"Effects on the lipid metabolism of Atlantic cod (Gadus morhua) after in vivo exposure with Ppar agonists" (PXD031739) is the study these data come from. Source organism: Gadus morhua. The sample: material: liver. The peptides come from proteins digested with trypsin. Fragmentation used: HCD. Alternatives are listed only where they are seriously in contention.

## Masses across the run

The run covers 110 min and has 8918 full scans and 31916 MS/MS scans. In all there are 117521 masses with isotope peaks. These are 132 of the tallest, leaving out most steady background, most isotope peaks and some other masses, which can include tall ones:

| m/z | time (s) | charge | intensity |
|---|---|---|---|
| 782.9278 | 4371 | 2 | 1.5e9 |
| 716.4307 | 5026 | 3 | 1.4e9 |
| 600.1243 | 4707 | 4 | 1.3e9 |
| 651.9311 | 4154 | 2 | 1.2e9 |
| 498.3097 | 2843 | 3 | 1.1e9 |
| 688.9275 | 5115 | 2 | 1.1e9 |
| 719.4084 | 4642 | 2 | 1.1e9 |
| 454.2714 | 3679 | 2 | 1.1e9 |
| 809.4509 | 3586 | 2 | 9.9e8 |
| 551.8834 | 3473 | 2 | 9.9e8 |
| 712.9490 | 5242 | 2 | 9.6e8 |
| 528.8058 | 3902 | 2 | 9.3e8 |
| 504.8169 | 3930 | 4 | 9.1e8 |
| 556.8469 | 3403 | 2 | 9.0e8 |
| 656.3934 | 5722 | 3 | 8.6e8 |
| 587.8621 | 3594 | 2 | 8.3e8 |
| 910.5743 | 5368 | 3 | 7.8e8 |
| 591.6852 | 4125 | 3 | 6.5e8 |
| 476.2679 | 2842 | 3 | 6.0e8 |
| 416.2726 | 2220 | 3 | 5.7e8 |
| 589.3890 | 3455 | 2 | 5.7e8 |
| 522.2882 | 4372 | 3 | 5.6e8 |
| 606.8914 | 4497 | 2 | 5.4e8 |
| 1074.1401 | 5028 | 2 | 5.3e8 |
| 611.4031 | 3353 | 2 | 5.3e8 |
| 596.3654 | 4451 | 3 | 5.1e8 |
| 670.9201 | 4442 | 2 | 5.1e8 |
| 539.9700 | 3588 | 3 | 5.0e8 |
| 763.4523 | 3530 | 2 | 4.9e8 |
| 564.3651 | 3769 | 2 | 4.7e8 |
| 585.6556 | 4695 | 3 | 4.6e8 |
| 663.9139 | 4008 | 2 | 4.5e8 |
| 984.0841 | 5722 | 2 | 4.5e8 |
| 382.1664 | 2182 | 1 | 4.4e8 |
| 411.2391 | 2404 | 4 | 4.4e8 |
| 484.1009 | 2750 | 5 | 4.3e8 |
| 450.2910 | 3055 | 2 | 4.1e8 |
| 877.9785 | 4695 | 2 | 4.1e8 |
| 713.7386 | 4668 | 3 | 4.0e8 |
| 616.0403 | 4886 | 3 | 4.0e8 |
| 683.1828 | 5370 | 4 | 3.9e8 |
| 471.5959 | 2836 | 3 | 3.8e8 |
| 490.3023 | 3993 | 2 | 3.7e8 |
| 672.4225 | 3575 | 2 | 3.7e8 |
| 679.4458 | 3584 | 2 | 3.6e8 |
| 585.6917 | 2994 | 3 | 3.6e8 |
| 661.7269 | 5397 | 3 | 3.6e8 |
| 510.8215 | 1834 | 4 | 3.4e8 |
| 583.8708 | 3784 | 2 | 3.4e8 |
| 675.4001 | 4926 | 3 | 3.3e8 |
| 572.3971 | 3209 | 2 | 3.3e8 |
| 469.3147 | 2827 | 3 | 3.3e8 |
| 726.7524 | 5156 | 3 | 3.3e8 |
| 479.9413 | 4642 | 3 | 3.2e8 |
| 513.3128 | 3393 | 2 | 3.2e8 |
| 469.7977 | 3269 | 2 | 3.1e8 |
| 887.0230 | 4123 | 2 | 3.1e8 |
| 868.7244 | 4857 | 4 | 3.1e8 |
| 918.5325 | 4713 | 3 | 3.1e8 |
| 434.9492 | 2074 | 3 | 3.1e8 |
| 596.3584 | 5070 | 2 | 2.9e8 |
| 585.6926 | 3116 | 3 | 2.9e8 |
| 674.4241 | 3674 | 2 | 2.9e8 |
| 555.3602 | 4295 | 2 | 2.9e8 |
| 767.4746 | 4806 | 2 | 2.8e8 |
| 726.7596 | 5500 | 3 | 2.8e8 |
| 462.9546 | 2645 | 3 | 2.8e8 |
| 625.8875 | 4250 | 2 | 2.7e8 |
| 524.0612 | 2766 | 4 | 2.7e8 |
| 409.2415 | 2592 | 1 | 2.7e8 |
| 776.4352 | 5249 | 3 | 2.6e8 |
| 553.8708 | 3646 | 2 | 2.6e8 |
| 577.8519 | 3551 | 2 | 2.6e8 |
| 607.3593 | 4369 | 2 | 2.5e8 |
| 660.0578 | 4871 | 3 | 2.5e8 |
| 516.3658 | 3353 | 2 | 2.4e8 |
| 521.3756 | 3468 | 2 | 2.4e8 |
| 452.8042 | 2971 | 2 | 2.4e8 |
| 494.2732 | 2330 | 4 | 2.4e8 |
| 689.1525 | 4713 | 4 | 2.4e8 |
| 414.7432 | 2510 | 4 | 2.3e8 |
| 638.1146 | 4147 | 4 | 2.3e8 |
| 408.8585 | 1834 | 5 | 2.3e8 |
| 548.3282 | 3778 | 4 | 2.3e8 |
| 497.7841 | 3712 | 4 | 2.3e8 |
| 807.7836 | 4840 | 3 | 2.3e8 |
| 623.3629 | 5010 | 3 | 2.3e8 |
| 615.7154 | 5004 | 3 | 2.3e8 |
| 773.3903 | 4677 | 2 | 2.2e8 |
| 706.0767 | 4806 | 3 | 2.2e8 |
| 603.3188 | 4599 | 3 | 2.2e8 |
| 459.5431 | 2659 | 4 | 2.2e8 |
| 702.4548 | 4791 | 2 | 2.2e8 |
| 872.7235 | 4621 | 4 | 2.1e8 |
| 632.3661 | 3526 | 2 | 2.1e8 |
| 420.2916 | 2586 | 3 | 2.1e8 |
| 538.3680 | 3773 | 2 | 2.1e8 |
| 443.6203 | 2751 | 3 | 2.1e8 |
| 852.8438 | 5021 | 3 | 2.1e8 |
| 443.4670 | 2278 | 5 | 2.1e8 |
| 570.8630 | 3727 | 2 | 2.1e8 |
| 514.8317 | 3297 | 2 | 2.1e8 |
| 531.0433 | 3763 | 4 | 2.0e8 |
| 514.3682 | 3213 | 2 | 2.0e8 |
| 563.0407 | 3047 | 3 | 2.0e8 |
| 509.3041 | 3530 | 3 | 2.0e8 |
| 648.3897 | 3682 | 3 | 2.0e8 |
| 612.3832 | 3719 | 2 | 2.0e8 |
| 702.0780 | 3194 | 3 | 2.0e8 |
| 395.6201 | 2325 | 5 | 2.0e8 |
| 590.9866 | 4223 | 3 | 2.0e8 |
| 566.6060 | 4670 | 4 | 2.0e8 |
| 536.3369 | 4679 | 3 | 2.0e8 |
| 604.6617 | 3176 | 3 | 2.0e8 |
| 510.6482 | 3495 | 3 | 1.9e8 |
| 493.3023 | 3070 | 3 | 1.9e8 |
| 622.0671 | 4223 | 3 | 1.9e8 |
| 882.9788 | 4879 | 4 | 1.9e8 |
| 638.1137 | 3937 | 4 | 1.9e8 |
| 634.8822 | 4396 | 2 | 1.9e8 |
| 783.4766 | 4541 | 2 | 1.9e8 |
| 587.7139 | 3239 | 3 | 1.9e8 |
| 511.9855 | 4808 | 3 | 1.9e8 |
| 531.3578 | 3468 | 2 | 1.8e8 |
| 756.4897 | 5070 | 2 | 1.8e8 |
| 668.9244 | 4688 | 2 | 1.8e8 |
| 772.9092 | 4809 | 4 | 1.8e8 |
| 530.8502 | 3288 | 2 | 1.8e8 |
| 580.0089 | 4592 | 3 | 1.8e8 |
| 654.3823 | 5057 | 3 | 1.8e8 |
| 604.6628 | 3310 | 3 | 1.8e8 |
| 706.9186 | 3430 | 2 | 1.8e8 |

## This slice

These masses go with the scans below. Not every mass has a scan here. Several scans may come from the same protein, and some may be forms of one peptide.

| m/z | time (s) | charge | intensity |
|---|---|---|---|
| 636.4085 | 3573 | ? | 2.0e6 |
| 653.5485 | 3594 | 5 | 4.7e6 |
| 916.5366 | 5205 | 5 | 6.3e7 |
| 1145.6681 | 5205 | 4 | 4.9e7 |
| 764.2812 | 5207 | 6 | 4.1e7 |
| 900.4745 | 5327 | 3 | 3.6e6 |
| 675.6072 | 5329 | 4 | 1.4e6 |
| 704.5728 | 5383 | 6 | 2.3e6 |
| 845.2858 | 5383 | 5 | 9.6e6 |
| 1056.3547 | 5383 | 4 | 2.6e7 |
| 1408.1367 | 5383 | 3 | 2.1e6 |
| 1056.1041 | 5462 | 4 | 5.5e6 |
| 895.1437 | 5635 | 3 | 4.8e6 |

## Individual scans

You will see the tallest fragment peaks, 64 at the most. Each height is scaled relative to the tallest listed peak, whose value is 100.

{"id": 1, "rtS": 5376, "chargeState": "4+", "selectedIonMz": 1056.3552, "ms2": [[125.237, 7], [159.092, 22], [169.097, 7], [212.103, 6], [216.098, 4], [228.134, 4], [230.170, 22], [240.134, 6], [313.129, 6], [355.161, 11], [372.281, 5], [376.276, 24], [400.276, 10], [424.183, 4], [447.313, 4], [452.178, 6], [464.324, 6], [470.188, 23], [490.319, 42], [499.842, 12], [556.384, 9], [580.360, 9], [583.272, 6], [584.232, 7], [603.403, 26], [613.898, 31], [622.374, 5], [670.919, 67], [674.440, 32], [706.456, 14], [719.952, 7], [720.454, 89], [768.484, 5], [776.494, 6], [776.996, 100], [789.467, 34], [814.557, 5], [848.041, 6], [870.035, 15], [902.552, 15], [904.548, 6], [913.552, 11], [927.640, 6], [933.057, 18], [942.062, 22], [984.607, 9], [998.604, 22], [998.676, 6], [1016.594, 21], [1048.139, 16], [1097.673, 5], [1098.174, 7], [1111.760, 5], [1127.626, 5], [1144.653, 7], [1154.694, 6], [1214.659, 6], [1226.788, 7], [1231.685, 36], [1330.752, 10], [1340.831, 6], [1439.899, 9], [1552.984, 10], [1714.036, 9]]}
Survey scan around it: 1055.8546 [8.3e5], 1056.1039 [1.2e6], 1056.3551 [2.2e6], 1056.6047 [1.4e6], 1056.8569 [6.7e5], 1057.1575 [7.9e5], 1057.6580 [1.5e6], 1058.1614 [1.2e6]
Candidate: (tmt)-K(tmt)GGIIAIDNVLWSGLVVNPAADDLVSQNLDALNK(tmt) picked at isotope +2, 99%
Marked peaks: b11++ 776.996, b10++ 720.454, b9++ 670.919, y2+ 490.319, y9+ 1231.685, y5+ 789.467, y4+ 674.440, b8++ 613.898, y3+ 603.403, y1+ 376.276, internal PAADD 470.188, b15++ 998.604, Imm-W 159.092, b14++ 942.062, whole tag 230.170, y7+ 1016.594, b14-H2O++ 933.057, b16++ 1048.139, b12++ 870.035, y6+ 902.552, b6++ 499.842, b13++ 913.552, internal PAAD 355.161, b11+ 1552.984, y10+ 1330.752, b7++ 556.384, b10+ 1439.899, b17++ isotope 1098.174, internal PA 169.097, y8+ 1144.653, b8+ 1226.788, b13-H2O++ 904.548, b5+ 927.640, b9+ 1340.831, b6+ 998.676, b18++ 1154.694, internal PAADDL 583.272, y9-NH3+ 1214.659, b5++ 464.324, internal PAA 240.134, internal NP 212.103, b17++ 1097.673, b7+ 1111.760, b4+ 814.557, b11-NH3++ 768.484, y8-NH3+ 1127.626, internal NL 228.134, internal SQ 216.098

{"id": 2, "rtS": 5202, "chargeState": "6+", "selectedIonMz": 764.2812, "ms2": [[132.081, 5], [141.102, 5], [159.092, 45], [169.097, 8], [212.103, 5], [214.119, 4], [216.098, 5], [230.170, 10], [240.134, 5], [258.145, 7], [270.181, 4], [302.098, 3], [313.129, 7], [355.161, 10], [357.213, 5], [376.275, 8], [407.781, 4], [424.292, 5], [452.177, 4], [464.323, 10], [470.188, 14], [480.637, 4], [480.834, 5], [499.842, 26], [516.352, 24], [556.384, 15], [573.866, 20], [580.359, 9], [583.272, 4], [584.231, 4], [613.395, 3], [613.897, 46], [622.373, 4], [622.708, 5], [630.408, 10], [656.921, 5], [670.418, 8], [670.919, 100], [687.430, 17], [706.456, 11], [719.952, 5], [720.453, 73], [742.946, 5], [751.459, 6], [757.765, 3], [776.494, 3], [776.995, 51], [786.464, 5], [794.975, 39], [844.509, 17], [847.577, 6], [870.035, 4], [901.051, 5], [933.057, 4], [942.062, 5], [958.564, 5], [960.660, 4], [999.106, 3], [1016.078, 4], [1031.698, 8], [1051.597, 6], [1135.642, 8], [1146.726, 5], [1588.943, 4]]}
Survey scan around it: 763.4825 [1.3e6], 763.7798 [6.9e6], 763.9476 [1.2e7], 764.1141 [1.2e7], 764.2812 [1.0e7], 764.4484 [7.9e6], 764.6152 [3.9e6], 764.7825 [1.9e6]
Candidate: (tmt)-K(tmt)GGIIAIDNVLWSGLVVNPAADDLVSQNLDALNK(tmt)K(tmt) picked at isotope +3, 85%; (tmt)-K(tmt)GGIIAIDNVLWSGLVVN(deam)PAADDLVSQNLDALNK(tmt)K(tmt) picked at isotope +2, 10%
The extra dalton could be deamidation or an isotope peak.
Marked peaks, taking the likeliest candidate: b9++ 670.919, b10++ 720.453, b11++ 776.995, b8++ 613.897, Imm-W 159.092, y10++ 794.975, b6++ 499.842, y5++ 516.352, y6++ 573.866, y8++ 687.430, y11++ 844.509, b7++ 556.384, internal PAADD 470.188, y7++ 630.408, b5++ 464.323, internal PAAD 355.161, whole tag 230.170, y1+ 376.275, y17++ 1135.642, y5+ 1031.698, internal PA 169.097, internal SGL 258.145, y9++ 751.459, y15++ 1051.597, y3+ 847.577, y6+ 1146.726, y3++ 424.292, y13++ 958.564, y10-NH3++ 786.464, internal PAA 240.134, y9-NH3++ 742.946, y4++ 480.834, internal PA-CO 141.102, internal SGLV 357.213, internal SQ 216.098, b14++ 942.062, y12++ 901.051, internal NP 212.103, y14++ 1016.078, b14-H2O++ 933.057, internal PAADDL 583.272, b4++ 407.781, y10+ 1588.943, internal NV 214.119, b12++ 870.035, y4+ 960.660, internal GLV 270.181, internal ADD 302.098

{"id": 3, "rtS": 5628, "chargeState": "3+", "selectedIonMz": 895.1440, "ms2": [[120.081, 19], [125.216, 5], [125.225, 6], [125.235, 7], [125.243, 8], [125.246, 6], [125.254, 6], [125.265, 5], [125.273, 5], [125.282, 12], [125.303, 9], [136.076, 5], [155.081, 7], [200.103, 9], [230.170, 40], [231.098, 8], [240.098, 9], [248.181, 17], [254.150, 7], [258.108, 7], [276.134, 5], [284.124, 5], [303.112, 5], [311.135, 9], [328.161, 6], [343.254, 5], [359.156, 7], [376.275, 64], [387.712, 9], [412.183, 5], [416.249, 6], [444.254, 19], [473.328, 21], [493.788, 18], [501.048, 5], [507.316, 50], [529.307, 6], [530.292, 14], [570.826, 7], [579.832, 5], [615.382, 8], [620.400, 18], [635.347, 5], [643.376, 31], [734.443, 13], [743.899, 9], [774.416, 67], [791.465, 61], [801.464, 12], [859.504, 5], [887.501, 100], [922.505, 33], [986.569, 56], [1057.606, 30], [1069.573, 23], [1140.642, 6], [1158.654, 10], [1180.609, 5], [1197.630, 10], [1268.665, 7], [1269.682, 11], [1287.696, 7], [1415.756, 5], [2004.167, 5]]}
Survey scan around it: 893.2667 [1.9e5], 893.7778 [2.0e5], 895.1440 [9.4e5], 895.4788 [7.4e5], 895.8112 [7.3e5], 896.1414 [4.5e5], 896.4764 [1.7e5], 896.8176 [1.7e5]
Candidate: (tmt)-WNIMLVATEQAQFMGNLMK(tmt), 99%
Marked peaks: b5+ 887.501, b4+ 774.416, y1+ 376.275, y5+ 791.465, b6+ 986.569, y2+ 507.316, whole tag 230.170, y6+ 922.505, b3+ 643.376, b7+ 1057.606, y7+ 1069.573, Imm-F 120.081, y3+ 620.400, b2+ 530.292, y4+ 734.443, b9-H2O+ 1269.682, y8+ 1197.630, b8+ 1158.654, internal EQ-H2O 240.098, internal QA 200.103, internal TE 231.098, a3+ 615.382, internal EQ 258.108, b9+ 1287.696, internal TEQ 359.156, y9+ 1268.665, internal QAQ 328.161, b8-H2O+ 1140.642, b1+ 416.249, y8-NH3+ 1180.609, internal QF 276.134, internal MGN 303.112, b10+ 1415.756, a5+ 859.504

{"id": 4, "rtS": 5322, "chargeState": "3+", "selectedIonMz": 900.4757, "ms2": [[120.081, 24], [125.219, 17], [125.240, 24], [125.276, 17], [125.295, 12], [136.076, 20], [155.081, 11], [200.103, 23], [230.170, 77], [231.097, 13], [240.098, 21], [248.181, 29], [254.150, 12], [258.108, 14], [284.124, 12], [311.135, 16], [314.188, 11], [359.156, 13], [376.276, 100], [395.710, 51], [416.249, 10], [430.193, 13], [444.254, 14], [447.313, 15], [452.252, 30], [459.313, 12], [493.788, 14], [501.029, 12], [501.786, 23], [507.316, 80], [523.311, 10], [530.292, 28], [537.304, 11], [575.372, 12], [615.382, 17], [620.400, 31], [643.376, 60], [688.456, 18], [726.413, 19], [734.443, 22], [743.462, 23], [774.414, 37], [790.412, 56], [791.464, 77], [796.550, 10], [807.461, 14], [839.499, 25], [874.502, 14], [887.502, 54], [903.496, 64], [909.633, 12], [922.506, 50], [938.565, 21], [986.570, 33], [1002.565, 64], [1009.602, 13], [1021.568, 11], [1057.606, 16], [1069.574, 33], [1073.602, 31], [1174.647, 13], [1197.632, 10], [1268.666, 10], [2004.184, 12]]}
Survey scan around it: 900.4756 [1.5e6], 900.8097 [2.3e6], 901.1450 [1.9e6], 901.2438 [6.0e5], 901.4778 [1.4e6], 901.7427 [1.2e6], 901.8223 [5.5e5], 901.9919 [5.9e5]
Against scan 3, this peptide measures about 16.00 Da heavier. The peaks in common include scan 3's y2+, y3+, y4+, y5+, y6+, y7+, y8+ and y9+. Moved by the same mass: that scan's b4+ to 790.412, b5+ to 903.496, b6+ to 1002.565, b7+ to 1073.602, b8+ to 1174.647.
Candidate: (tmt)-WNIM(ox)LVATEQAQFMGNLMK(tmt), 99%
Marked peaks: y1+ 376.276, y2+ 507.316, whole tag 230.170, y5+ 791.464, b5+ 903.496, b6+ 1002.565, b3+ 643.376, b4+ 790.412, y6+ 922.506, y7+ 1069.574, b7+ 1073.602, y3+ 620.400, b2+ 530.292, b5-CH4SO+ 839.499, Imm-F 120.081, internal QA 200.103, y4+ 734.443, b6-CH4SO+ 938.565, internal EQ-H2O 240.098, b4-CH4SO+ 726.413, a3+ 615.382, internal EQ 258.108, internal TEQ 359.156, internal TE 231.097, b7-CH4SO+ 1009.602, b8+ 1174.647, internal ATEQ 430.193, b1+ 416.249, y9+ 1268.666, y8+ 1197.632

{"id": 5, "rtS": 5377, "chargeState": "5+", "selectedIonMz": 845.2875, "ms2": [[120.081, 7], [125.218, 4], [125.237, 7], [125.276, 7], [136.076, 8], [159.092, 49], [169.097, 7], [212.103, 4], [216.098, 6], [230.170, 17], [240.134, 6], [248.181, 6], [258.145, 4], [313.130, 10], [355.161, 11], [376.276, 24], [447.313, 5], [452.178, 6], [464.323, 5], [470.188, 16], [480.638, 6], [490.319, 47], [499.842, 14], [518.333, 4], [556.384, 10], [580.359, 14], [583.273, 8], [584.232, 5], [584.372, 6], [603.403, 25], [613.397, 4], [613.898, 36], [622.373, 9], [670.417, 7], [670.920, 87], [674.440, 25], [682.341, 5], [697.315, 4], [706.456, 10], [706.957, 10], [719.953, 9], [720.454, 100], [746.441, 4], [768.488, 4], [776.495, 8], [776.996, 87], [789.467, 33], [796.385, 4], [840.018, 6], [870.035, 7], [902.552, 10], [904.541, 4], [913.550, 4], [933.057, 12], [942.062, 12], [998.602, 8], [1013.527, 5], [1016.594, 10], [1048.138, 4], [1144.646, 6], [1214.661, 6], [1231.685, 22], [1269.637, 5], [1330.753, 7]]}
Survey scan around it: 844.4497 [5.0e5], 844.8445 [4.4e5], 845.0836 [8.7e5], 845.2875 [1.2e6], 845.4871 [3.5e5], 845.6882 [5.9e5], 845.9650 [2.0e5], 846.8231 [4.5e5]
Candidate: (tmt)-K(tmt)GGIIAIDNVLWSGLVVNPAADDLVSQNLDALNK(tmt) picked at isotope +2, 95%
Marked peaks: b10++ 720.454, b9++ 670.920, b11++ 776.996, Imm-W 159.092, y2+ 490.319, b8++ 613.898, y5+ 789.467, y3+ 603.403, y4+ 674.440, y1+ 376.276, y9+ 1231.685, whole tag 230.170, internal PAADD 470.188, b6++ 499.842, b14++ 942.062, b14-H2O++ 933.057, internal PAAD 355.161, y7+ 1016.594, b7++ 556.384, y6+ 902.552, internal PAADDL 583.273, b15++ 998.602, b12++ 870.035, y10+ 1330.753, internal PA 169.097, y8+ 1144.646, internal PAA 240.134, y9-NH3+ 1214.661, internal SQ 216.098, b5++ 464.323, b13++ 913.550, b16++ 1048.138, internal NP 212.103, internal SGL 258.145, b13-H2O++ 904.541, b11-NH3++ 768.488

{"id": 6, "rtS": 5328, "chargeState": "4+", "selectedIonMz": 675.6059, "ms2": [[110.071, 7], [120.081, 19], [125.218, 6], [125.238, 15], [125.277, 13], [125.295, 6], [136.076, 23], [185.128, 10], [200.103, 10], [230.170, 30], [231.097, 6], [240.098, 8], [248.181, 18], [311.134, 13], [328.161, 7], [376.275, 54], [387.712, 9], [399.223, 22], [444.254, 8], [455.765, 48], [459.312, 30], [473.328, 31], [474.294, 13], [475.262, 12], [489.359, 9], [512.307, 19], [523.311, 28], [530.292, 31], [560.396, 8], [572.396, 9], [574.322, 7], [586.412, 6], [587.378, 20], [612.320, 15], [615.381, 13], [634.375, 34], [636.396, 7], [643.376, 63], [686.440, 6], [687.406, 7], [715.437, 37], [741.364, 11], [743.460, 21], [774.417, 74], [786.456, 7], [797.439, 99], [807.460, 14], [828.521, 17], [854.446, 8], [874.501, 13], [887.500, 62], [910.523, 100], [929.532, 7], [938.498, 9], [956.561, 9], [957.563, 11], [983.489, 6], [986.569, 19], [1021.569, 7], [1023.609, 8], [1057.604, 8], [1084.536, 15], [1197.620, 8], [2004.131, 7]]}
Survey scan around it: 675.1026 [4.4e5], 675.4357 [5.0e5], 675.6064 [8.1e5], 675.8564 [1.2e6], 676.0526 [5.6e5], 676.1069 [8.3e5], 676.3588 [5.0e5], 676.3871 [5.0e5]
Same neutral mass as scan 4, in a different charge state and at about the same time. A modification may sit on another residue here, which would move the fragments between the two sites. Shared peaks include that scan's b2+, b3+ and y1+.
Candidate: (tmt)-WNIMLVATEQAQFMGNLM(ox)K(tmt), 99%
Marked peaks: b4+ 774.417, b3+ 643.376, b5+ 887.500, y1+ 376.275, b2+ 530.292, y2-CH4SO+ 459.312, whole tag 230.170, y2+ 523.311, y5-CH4SO+ 743.460, b6+ 986.569, Imm-F 120.081, y5+ 807.460, a3+ 615.381, y6-CH4SO+ 874.501, y3-CH4SO+ 572.396, y6+ 938.498, b7+ 1057.604, y3+ 636.396, internal QAQ 328.161, y7-CH4SO+ 1021.569, y4-CH4SO+ 686.440

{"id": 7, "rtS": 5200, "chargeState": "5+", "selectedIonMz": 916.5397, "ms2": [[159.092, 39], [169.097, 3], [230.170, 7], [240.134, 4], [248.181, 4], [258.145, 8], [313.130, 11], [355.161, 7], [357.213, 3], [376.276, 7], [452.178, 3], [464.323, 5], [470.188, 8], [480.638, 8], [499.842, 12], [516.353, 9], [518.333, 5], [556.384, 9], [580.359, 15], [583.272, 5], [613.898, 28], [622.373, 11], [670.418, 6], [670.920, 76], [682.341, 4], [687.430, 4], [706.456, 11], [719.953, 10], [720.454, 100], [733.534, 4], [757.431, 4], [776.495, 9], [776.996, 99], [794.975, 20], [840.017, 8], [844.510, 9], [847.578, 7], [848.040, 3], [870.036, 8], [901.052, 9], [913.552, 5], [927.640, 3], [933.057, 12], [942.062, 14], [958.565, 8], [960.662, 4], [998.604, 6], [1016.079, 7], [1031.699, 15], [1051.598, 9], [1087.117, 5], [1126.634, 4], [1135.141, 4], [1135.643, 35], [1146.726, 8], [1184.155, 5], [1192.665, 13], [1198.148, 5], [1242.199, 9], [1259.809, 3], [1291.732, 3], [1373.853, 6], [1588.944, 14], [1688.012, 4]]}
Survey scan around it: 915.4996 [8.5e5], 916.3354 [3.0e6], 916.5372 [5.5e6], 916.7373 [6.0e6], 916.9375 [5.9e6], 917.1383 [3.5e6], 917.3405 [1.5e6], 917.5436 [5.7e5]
Candidate: (tmt)-K(tmt)GGIIAIDNVLWSGLVVNPAADDLVSQNLDALNK(tmt)K(tmt) picked at isotope +1, 99%
Marked peaks: b10++ 720.454, b11++ 776.996, b9++ 670.920, Imm-W 159.092, y17++ 1135.643, b8++ 613.898, y10++ 794.975, y5+ 1031.699, b14++ 942.062, y10+ 1588.944, y18++ 1192.665, b14-H2O++ 933.057, b6++ 499.842, b7++ 556.384, y11++ 844.510, y5++ 516.353, y12++ 901.052, y15++ 1051.598, y19++ 1242.199, b12++ 870.036, internal PAADD 470.188, internal SGL 258.145, y13++ 958.565, y6+ 1146.726, y1+ 376.276, y3+ 847.578, y14++ 1016.079, internal PAAD 355.161, whole tag 230.170, b15++ 998.604, y8+ 1373.853, y16++ 1087.117, b5++ 464.323, b13++ 913.552, y18-NH3++ 1184.155, internal PAADDL 583.272, y4+ 960.662, y8++ 687.430, y17-H2O++ 1126.634, y2+ 733.534, y17+++ 757.431, internal PAA 240.134, y11+ 1688.012, internal PA 169.097, y20++ 1291.732, y7+ 1259.809, b5+ 927.640, internal SGLV 357.213

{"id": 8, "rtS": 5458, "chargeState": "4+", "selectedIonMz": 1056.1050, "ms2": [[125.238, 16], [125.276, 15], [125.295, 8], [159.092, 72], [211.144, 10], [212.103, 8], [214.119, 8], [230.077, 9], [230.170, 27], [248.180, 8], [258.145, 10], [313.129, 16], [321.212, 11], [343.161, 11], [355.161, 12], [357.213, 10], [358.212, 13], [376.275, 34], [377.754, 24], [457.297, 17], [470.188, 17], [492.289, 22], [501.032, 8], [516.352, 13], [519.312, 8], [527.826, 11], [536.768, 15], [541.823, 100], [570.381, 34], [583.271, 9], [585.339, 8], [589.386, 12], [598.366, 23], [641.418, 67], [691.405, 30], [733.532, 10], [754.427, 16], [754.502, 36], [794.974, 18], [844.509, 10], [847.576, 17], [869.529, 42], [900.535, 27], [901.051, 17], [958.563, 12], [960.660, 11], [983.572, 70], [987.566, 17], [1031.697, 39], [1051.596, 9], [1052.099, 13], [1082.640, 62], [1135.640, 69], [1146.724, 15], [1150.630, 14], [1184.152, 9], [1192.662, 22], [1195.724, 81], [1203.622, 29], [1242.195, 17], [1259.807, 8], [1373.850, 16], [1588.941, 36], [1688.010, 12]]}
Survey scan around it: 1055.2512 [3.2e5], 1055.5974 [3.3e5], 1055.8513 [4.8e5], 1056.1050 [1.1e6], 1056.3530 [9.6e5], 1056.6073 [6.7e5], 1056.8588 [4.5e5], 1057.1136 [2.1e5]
Candidate: (tmt)-GGIIAIDNVLWSGLVVNPAADDLVSQNLDALNK(tmt)K(tmt) picked at isotope +1, 99%
Marked peaks: b10+ 1195.724, Imm-W 159.092, b8+ 983.572, y17++ 1135.640, b5+ 641.418, b9+ 1082.640, b7+ 869.529, y5+ 1031.697, y10+ 1588.941, b6+ 754.502, y1+ 376.275, b4+ 570.381, whole tag 230.170, y18++ 1192.662, y10++ 794.974, y3+ 847.576, b3+ 457.297, internal PAADD 470.188, y12++ 901.051, y19++ 1242.195, y8+ 1373.850, y6+ 1146.724, y15++ isotope 1052.099, y5++ 516.352, y13++ 958.563, y11+ 1688.010, internal PAAD 355.161, internal IDN 343.161, y4+ 960.660, y11++ 844.509, internal SGL 258.145, internal SGLV 357.213, y2+ 733.532, y15++ 1051.596, internal DN 230.077, internal PAADDL 583.271, y18-NH3++ 1184.152, y7+ 1259.807, internal NP 212.103, internal NV 214.119

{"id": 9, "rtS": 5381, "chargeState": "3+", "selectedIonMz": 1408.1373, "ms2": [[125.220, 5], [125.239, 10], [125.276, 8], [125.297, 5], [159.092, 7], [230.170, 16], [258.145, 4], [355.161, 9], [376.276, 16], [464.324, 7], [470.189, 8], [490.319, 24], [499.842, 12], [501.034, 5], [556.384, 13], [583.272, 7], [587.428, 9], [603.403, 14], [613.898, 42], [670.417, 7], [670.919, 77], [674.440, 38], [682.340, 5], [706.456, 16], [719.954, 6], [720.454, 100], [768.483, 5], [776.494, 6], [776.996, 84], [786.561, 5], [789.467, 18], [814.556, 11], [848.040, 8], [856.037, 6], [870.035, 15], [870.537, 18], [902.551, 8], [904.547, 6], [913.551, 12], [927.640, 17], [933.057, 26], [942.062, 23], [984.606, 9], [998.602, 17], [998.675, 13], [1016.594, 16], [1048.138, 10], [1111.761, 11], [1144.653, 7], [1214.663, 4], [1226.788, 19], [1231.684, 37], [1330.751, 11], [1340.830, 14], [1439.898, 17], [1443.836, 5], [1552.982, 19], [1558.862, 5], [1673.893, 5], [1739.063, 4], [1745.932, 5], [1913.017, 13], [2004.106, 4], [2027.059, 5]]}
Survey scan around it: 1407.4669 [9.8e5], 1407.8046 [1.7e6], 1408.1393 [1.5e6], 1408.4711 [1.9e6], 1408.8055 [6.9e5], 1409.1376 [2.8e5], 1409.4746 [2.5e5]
Candidate: (tmt)-K(tmt)GGIIAIDNVLWSGLVVNPAADDLVSQNLDALNK(tmt) picked at isotope +2, 98%
Marked peaks: b10++ 720.454, b11++ 776.996, b9++ 670.919, b8++ 613.898, y4+ 674.440, y9+ 1231.684, b14-H2O++ 933.057, y2+ 490.319, b14++ 942.062, b11+ 1552.982, b8+ 1226.788, b12++ isotope 870.537, y5+ 789.467, b15++ 998.602, b5+ 927.640, b10+ 1439.898, y1+ 376.276, whole tag 230.170, y7+ 1016.594, b12++ 870.035, y3+ 603.403, b9+ 1340.830, b6+ 998.675, b7++ 556.384, y16+ 1913.017, b13++ 913.551, b6++ 499.842, b4+ 814.556, b7+ 1111.761, y10+ 1330.751, b16++ 1048.138, b1+ 587.428, internal PAAD 355.161, y6+ 902.551, internal PAADD 470.189, y8+ 1144.653, b5++ 464.324, Imm-W 159.092, internal PAADDL 583.272, b13-H2O++ 904.547, y11+ 1443.836, a4+ 786.561, y12+ 1558.862, b11-NH3++ 768.483, y17+ 2027.059, y13+ 1673.893, b12+ 1739.063, y9-NH3+ 1214.663, internal SGL 258.145

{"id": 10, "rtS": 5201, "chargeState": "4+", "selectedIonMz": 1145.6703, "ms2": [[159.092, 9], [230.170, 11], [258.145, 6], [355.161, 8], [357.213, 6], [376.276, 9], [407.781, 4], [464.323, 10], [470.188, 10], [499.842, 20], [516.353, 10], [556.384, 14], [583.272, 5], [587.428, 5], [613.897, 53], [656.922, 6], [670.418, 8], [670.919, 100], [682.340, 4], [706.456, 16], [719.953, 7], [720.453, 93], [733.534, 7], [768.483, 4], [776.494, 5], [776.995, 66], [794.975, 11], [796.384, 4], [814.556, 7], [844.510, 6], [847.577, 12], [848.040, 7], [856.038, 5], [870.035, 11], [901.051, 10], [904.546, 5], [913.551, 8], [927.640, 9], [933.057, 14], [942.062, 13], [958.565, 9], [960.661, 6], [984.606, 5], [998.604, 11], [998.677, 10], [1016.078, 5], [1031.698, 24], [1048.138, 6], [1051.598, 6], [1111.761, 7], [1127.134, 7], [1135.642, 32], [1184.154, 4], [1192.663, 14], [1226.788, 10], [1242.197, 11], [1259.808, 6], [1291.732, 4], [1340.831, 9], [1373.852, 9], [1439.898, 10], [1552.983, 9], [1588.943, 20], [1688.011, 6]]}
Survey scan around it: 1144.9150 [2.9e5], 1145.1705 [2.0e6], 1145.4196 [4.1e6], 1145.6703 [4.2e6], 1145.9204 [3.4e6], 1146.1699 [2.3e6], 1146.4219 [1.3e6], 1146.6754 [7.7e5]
Candidate: (tmt)-K(tmt)GGIIAIDNVLWSGLVVNPAADDLVSQNLDALNK(tmt)K(tmt) picked at isotope +2, 99%
Marked peaks: b9++ 670.919, b10++ 720.453, b11++ 776.995, b8++ 613.897, y17++ 1135.642, y5+ 1031.698, b6++ 499.842, y10+ 1588.943, y18++ 1192.663, b7++ 556.384, b14-H2O++ 933.057, b14++ 942.062, y3+ 847.577, b15++ 998.604, b12++ 870.035, y10++ 794.975, whole tag 230.170, y19++ 1242.197, y5++ 516.353, b10+ 1439.898, b8+ 1226.788, b5++ 464.323, y12++ 901.051, internal PAADD 470.188, b6+ 998.677, b11+ 1552.983, y1+ 376.276, Imm-W 159.092, y8+ 1373.852, b5+ 927.640, b9+ 1340.831, y13++ 958.565, internal PAAD 355.161, b13++ 913.551, b4+ 814.556, y2+ 733.534, y17-NH3++ 1127.134, b7+ 1111.761, b16++ 1048.138, internal SGL 258.145, y15++ 1051.598, internal SGLV 357.213, y4+ 960.661, y11+ 1688.011, y7+ 1259.808, y11++ 844.510, internal PAADDL 583.272, b1+ 587.428, b13-H2O++ 904.546, y14++ 1016.078, y20++ 1291.732, b11-NH3++ 768.483, b4++ 407.781, y18-NH3++ 1184.154

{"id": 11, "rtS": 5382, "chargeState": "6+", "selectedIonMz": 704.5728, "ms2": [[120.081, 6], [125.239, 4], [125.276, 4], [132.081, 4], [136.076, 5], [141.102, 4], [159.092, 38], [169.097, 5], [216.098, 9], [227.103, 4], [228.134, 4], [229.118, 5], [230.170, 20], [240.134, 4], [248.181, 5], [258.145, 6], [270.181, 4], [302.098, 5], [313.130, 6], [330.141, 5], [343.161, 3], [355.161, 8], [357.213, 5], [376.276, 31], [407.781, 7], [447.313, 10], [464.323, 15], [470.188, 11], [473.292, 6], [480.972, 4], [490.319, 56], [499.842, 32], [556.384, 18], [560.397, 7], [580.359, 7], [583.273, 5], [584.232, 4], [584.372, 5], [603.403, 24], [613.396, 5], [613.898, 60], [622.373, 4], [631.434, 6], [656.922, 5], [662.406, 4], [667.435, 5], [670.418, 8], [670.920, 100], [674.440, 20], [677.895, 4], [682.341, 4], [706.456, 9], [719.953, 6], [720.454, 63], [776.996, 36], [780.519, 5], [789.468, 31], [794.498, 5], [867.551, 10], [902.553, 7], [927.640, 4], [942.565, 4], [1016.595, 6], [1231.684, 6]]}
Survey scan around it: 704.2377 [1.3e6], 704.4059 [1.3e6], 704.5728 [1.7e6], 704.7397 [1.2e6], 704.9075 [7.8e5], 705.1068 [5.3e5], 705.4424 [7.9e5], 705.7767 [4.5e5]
Candidate: (tmt)-K(tmt)GGIIAIDNVLWSGLVVNPAADDLVSQNLDALNK(tmt) picked at isotope +2, 85%
Marked peaks: b9++ 670.920, b10++ 720.454, b8++ 613.898, y2+ 490.319, Imm-W 159.092, b11++ 776.996, b6++ 499.842, y1+ 376.276, y5+ 789.468, y3+ 603.403, whole tag 230.170, y4+ 674.440, b7++ 556.384, b5++ 464.323, internal PAADD 470.188, internal SQ 216.098, internal PAAD 355.161, b4++ 407.781, y6+ 902.553, y7+ 1016.595, internal SGL 258.145, y9+ 1231.684, y2-NH3+ 473.292, internal SGLV 357.213, internal ADD 302.098, internal PAADDL 583.273, internal PA 169.097, internal SQN 330.141, internal ID 229.118, internal NL 228.134, internal PA-CO 141.102, internal PAA 240.134, internal GLV 270.181, b9-NH3++ 662.406, b5+ 927.640, internal IDN 343.161

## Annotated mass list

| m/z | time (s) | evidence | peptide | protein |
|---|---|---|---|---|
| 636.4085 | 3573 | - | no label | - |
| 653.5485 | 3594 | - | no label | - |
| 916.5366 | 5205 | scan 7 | (tmt)-K(tmt)GGIIAIDNVLWSGLVVNPAADDLVSQNLDALNK(tmt)K(tmt) picked at isotope +1 | COMTD1 |
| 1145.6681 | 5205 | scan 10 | (tmt)-K(tmt)GGIIAIDNVLWSGLVVNPAADDLVSQNLDALNK(tmt)K(tmt) picked at isotope +2 | COMTD1 |
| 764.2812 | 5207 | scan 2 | (tmt)-K(tmt)GGIIAIDNVLWSGLVVNPAADDLVSQNLDALNK(tmt)K(tmt) picked at isotope +3 | COMTD1 |
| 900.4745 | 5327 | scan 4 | (tmt)-WNIM(ox)LVATEQAQFMGNLMK(tmt) | COMTD1 |
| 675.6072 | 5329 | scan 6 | (tmt)-WNIMLVATEQAQFMGNLM(ox)K(tmt) | COMTD1 |
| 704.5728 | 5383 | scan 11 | (tmt)-K(tmt)GGIIAIDNVLWSGLVVNPAADDLVSQNLDALNK(tmt) picked at isotope +2 | COMTD1 |
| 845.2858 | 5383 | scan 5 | (tmt)-K(tmt)GGIIAIDNVLWSGLVVNPAADDLVSQNLDALNK(tmt) picked at isotope +2 | COMTD1 |
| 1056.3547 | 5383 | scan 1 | (tmt)-K(tmt)GGIIAIDNVLWSGLVVNPAADDLVSQNLDALNK(tmt) picked at isotope +2 | COMTD1 |
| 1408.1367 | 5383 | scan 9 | (tmt)-K(tmt)GGIIAIDNVLWSGLVVNPAADDLVSQNLDALNK(tmt) picked at isotope +2 | COMTD1 |
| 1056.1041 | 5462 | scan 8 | (tmt)-GGIIAIDNVLWSGLVVNPAADDLVSQNLDALNK(tmt)K(tmt) picked at isotope +1 | COMTD1 |
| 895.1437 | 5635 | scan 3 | (tmt)-WNIMLVATEQAQFMGNLMK(tmt) | COMTD1 |

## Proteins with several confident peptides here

- Scans 1, 2, 3, 4, 5, 6, 7, 8, 9, 10 and 11: 4 peptides of Catechol-O-methyltransferase domain containing 1 (COMTD1, A0A8C4ZGN4). These scans cover residues 66-84 and 189-223 of its 247 residues.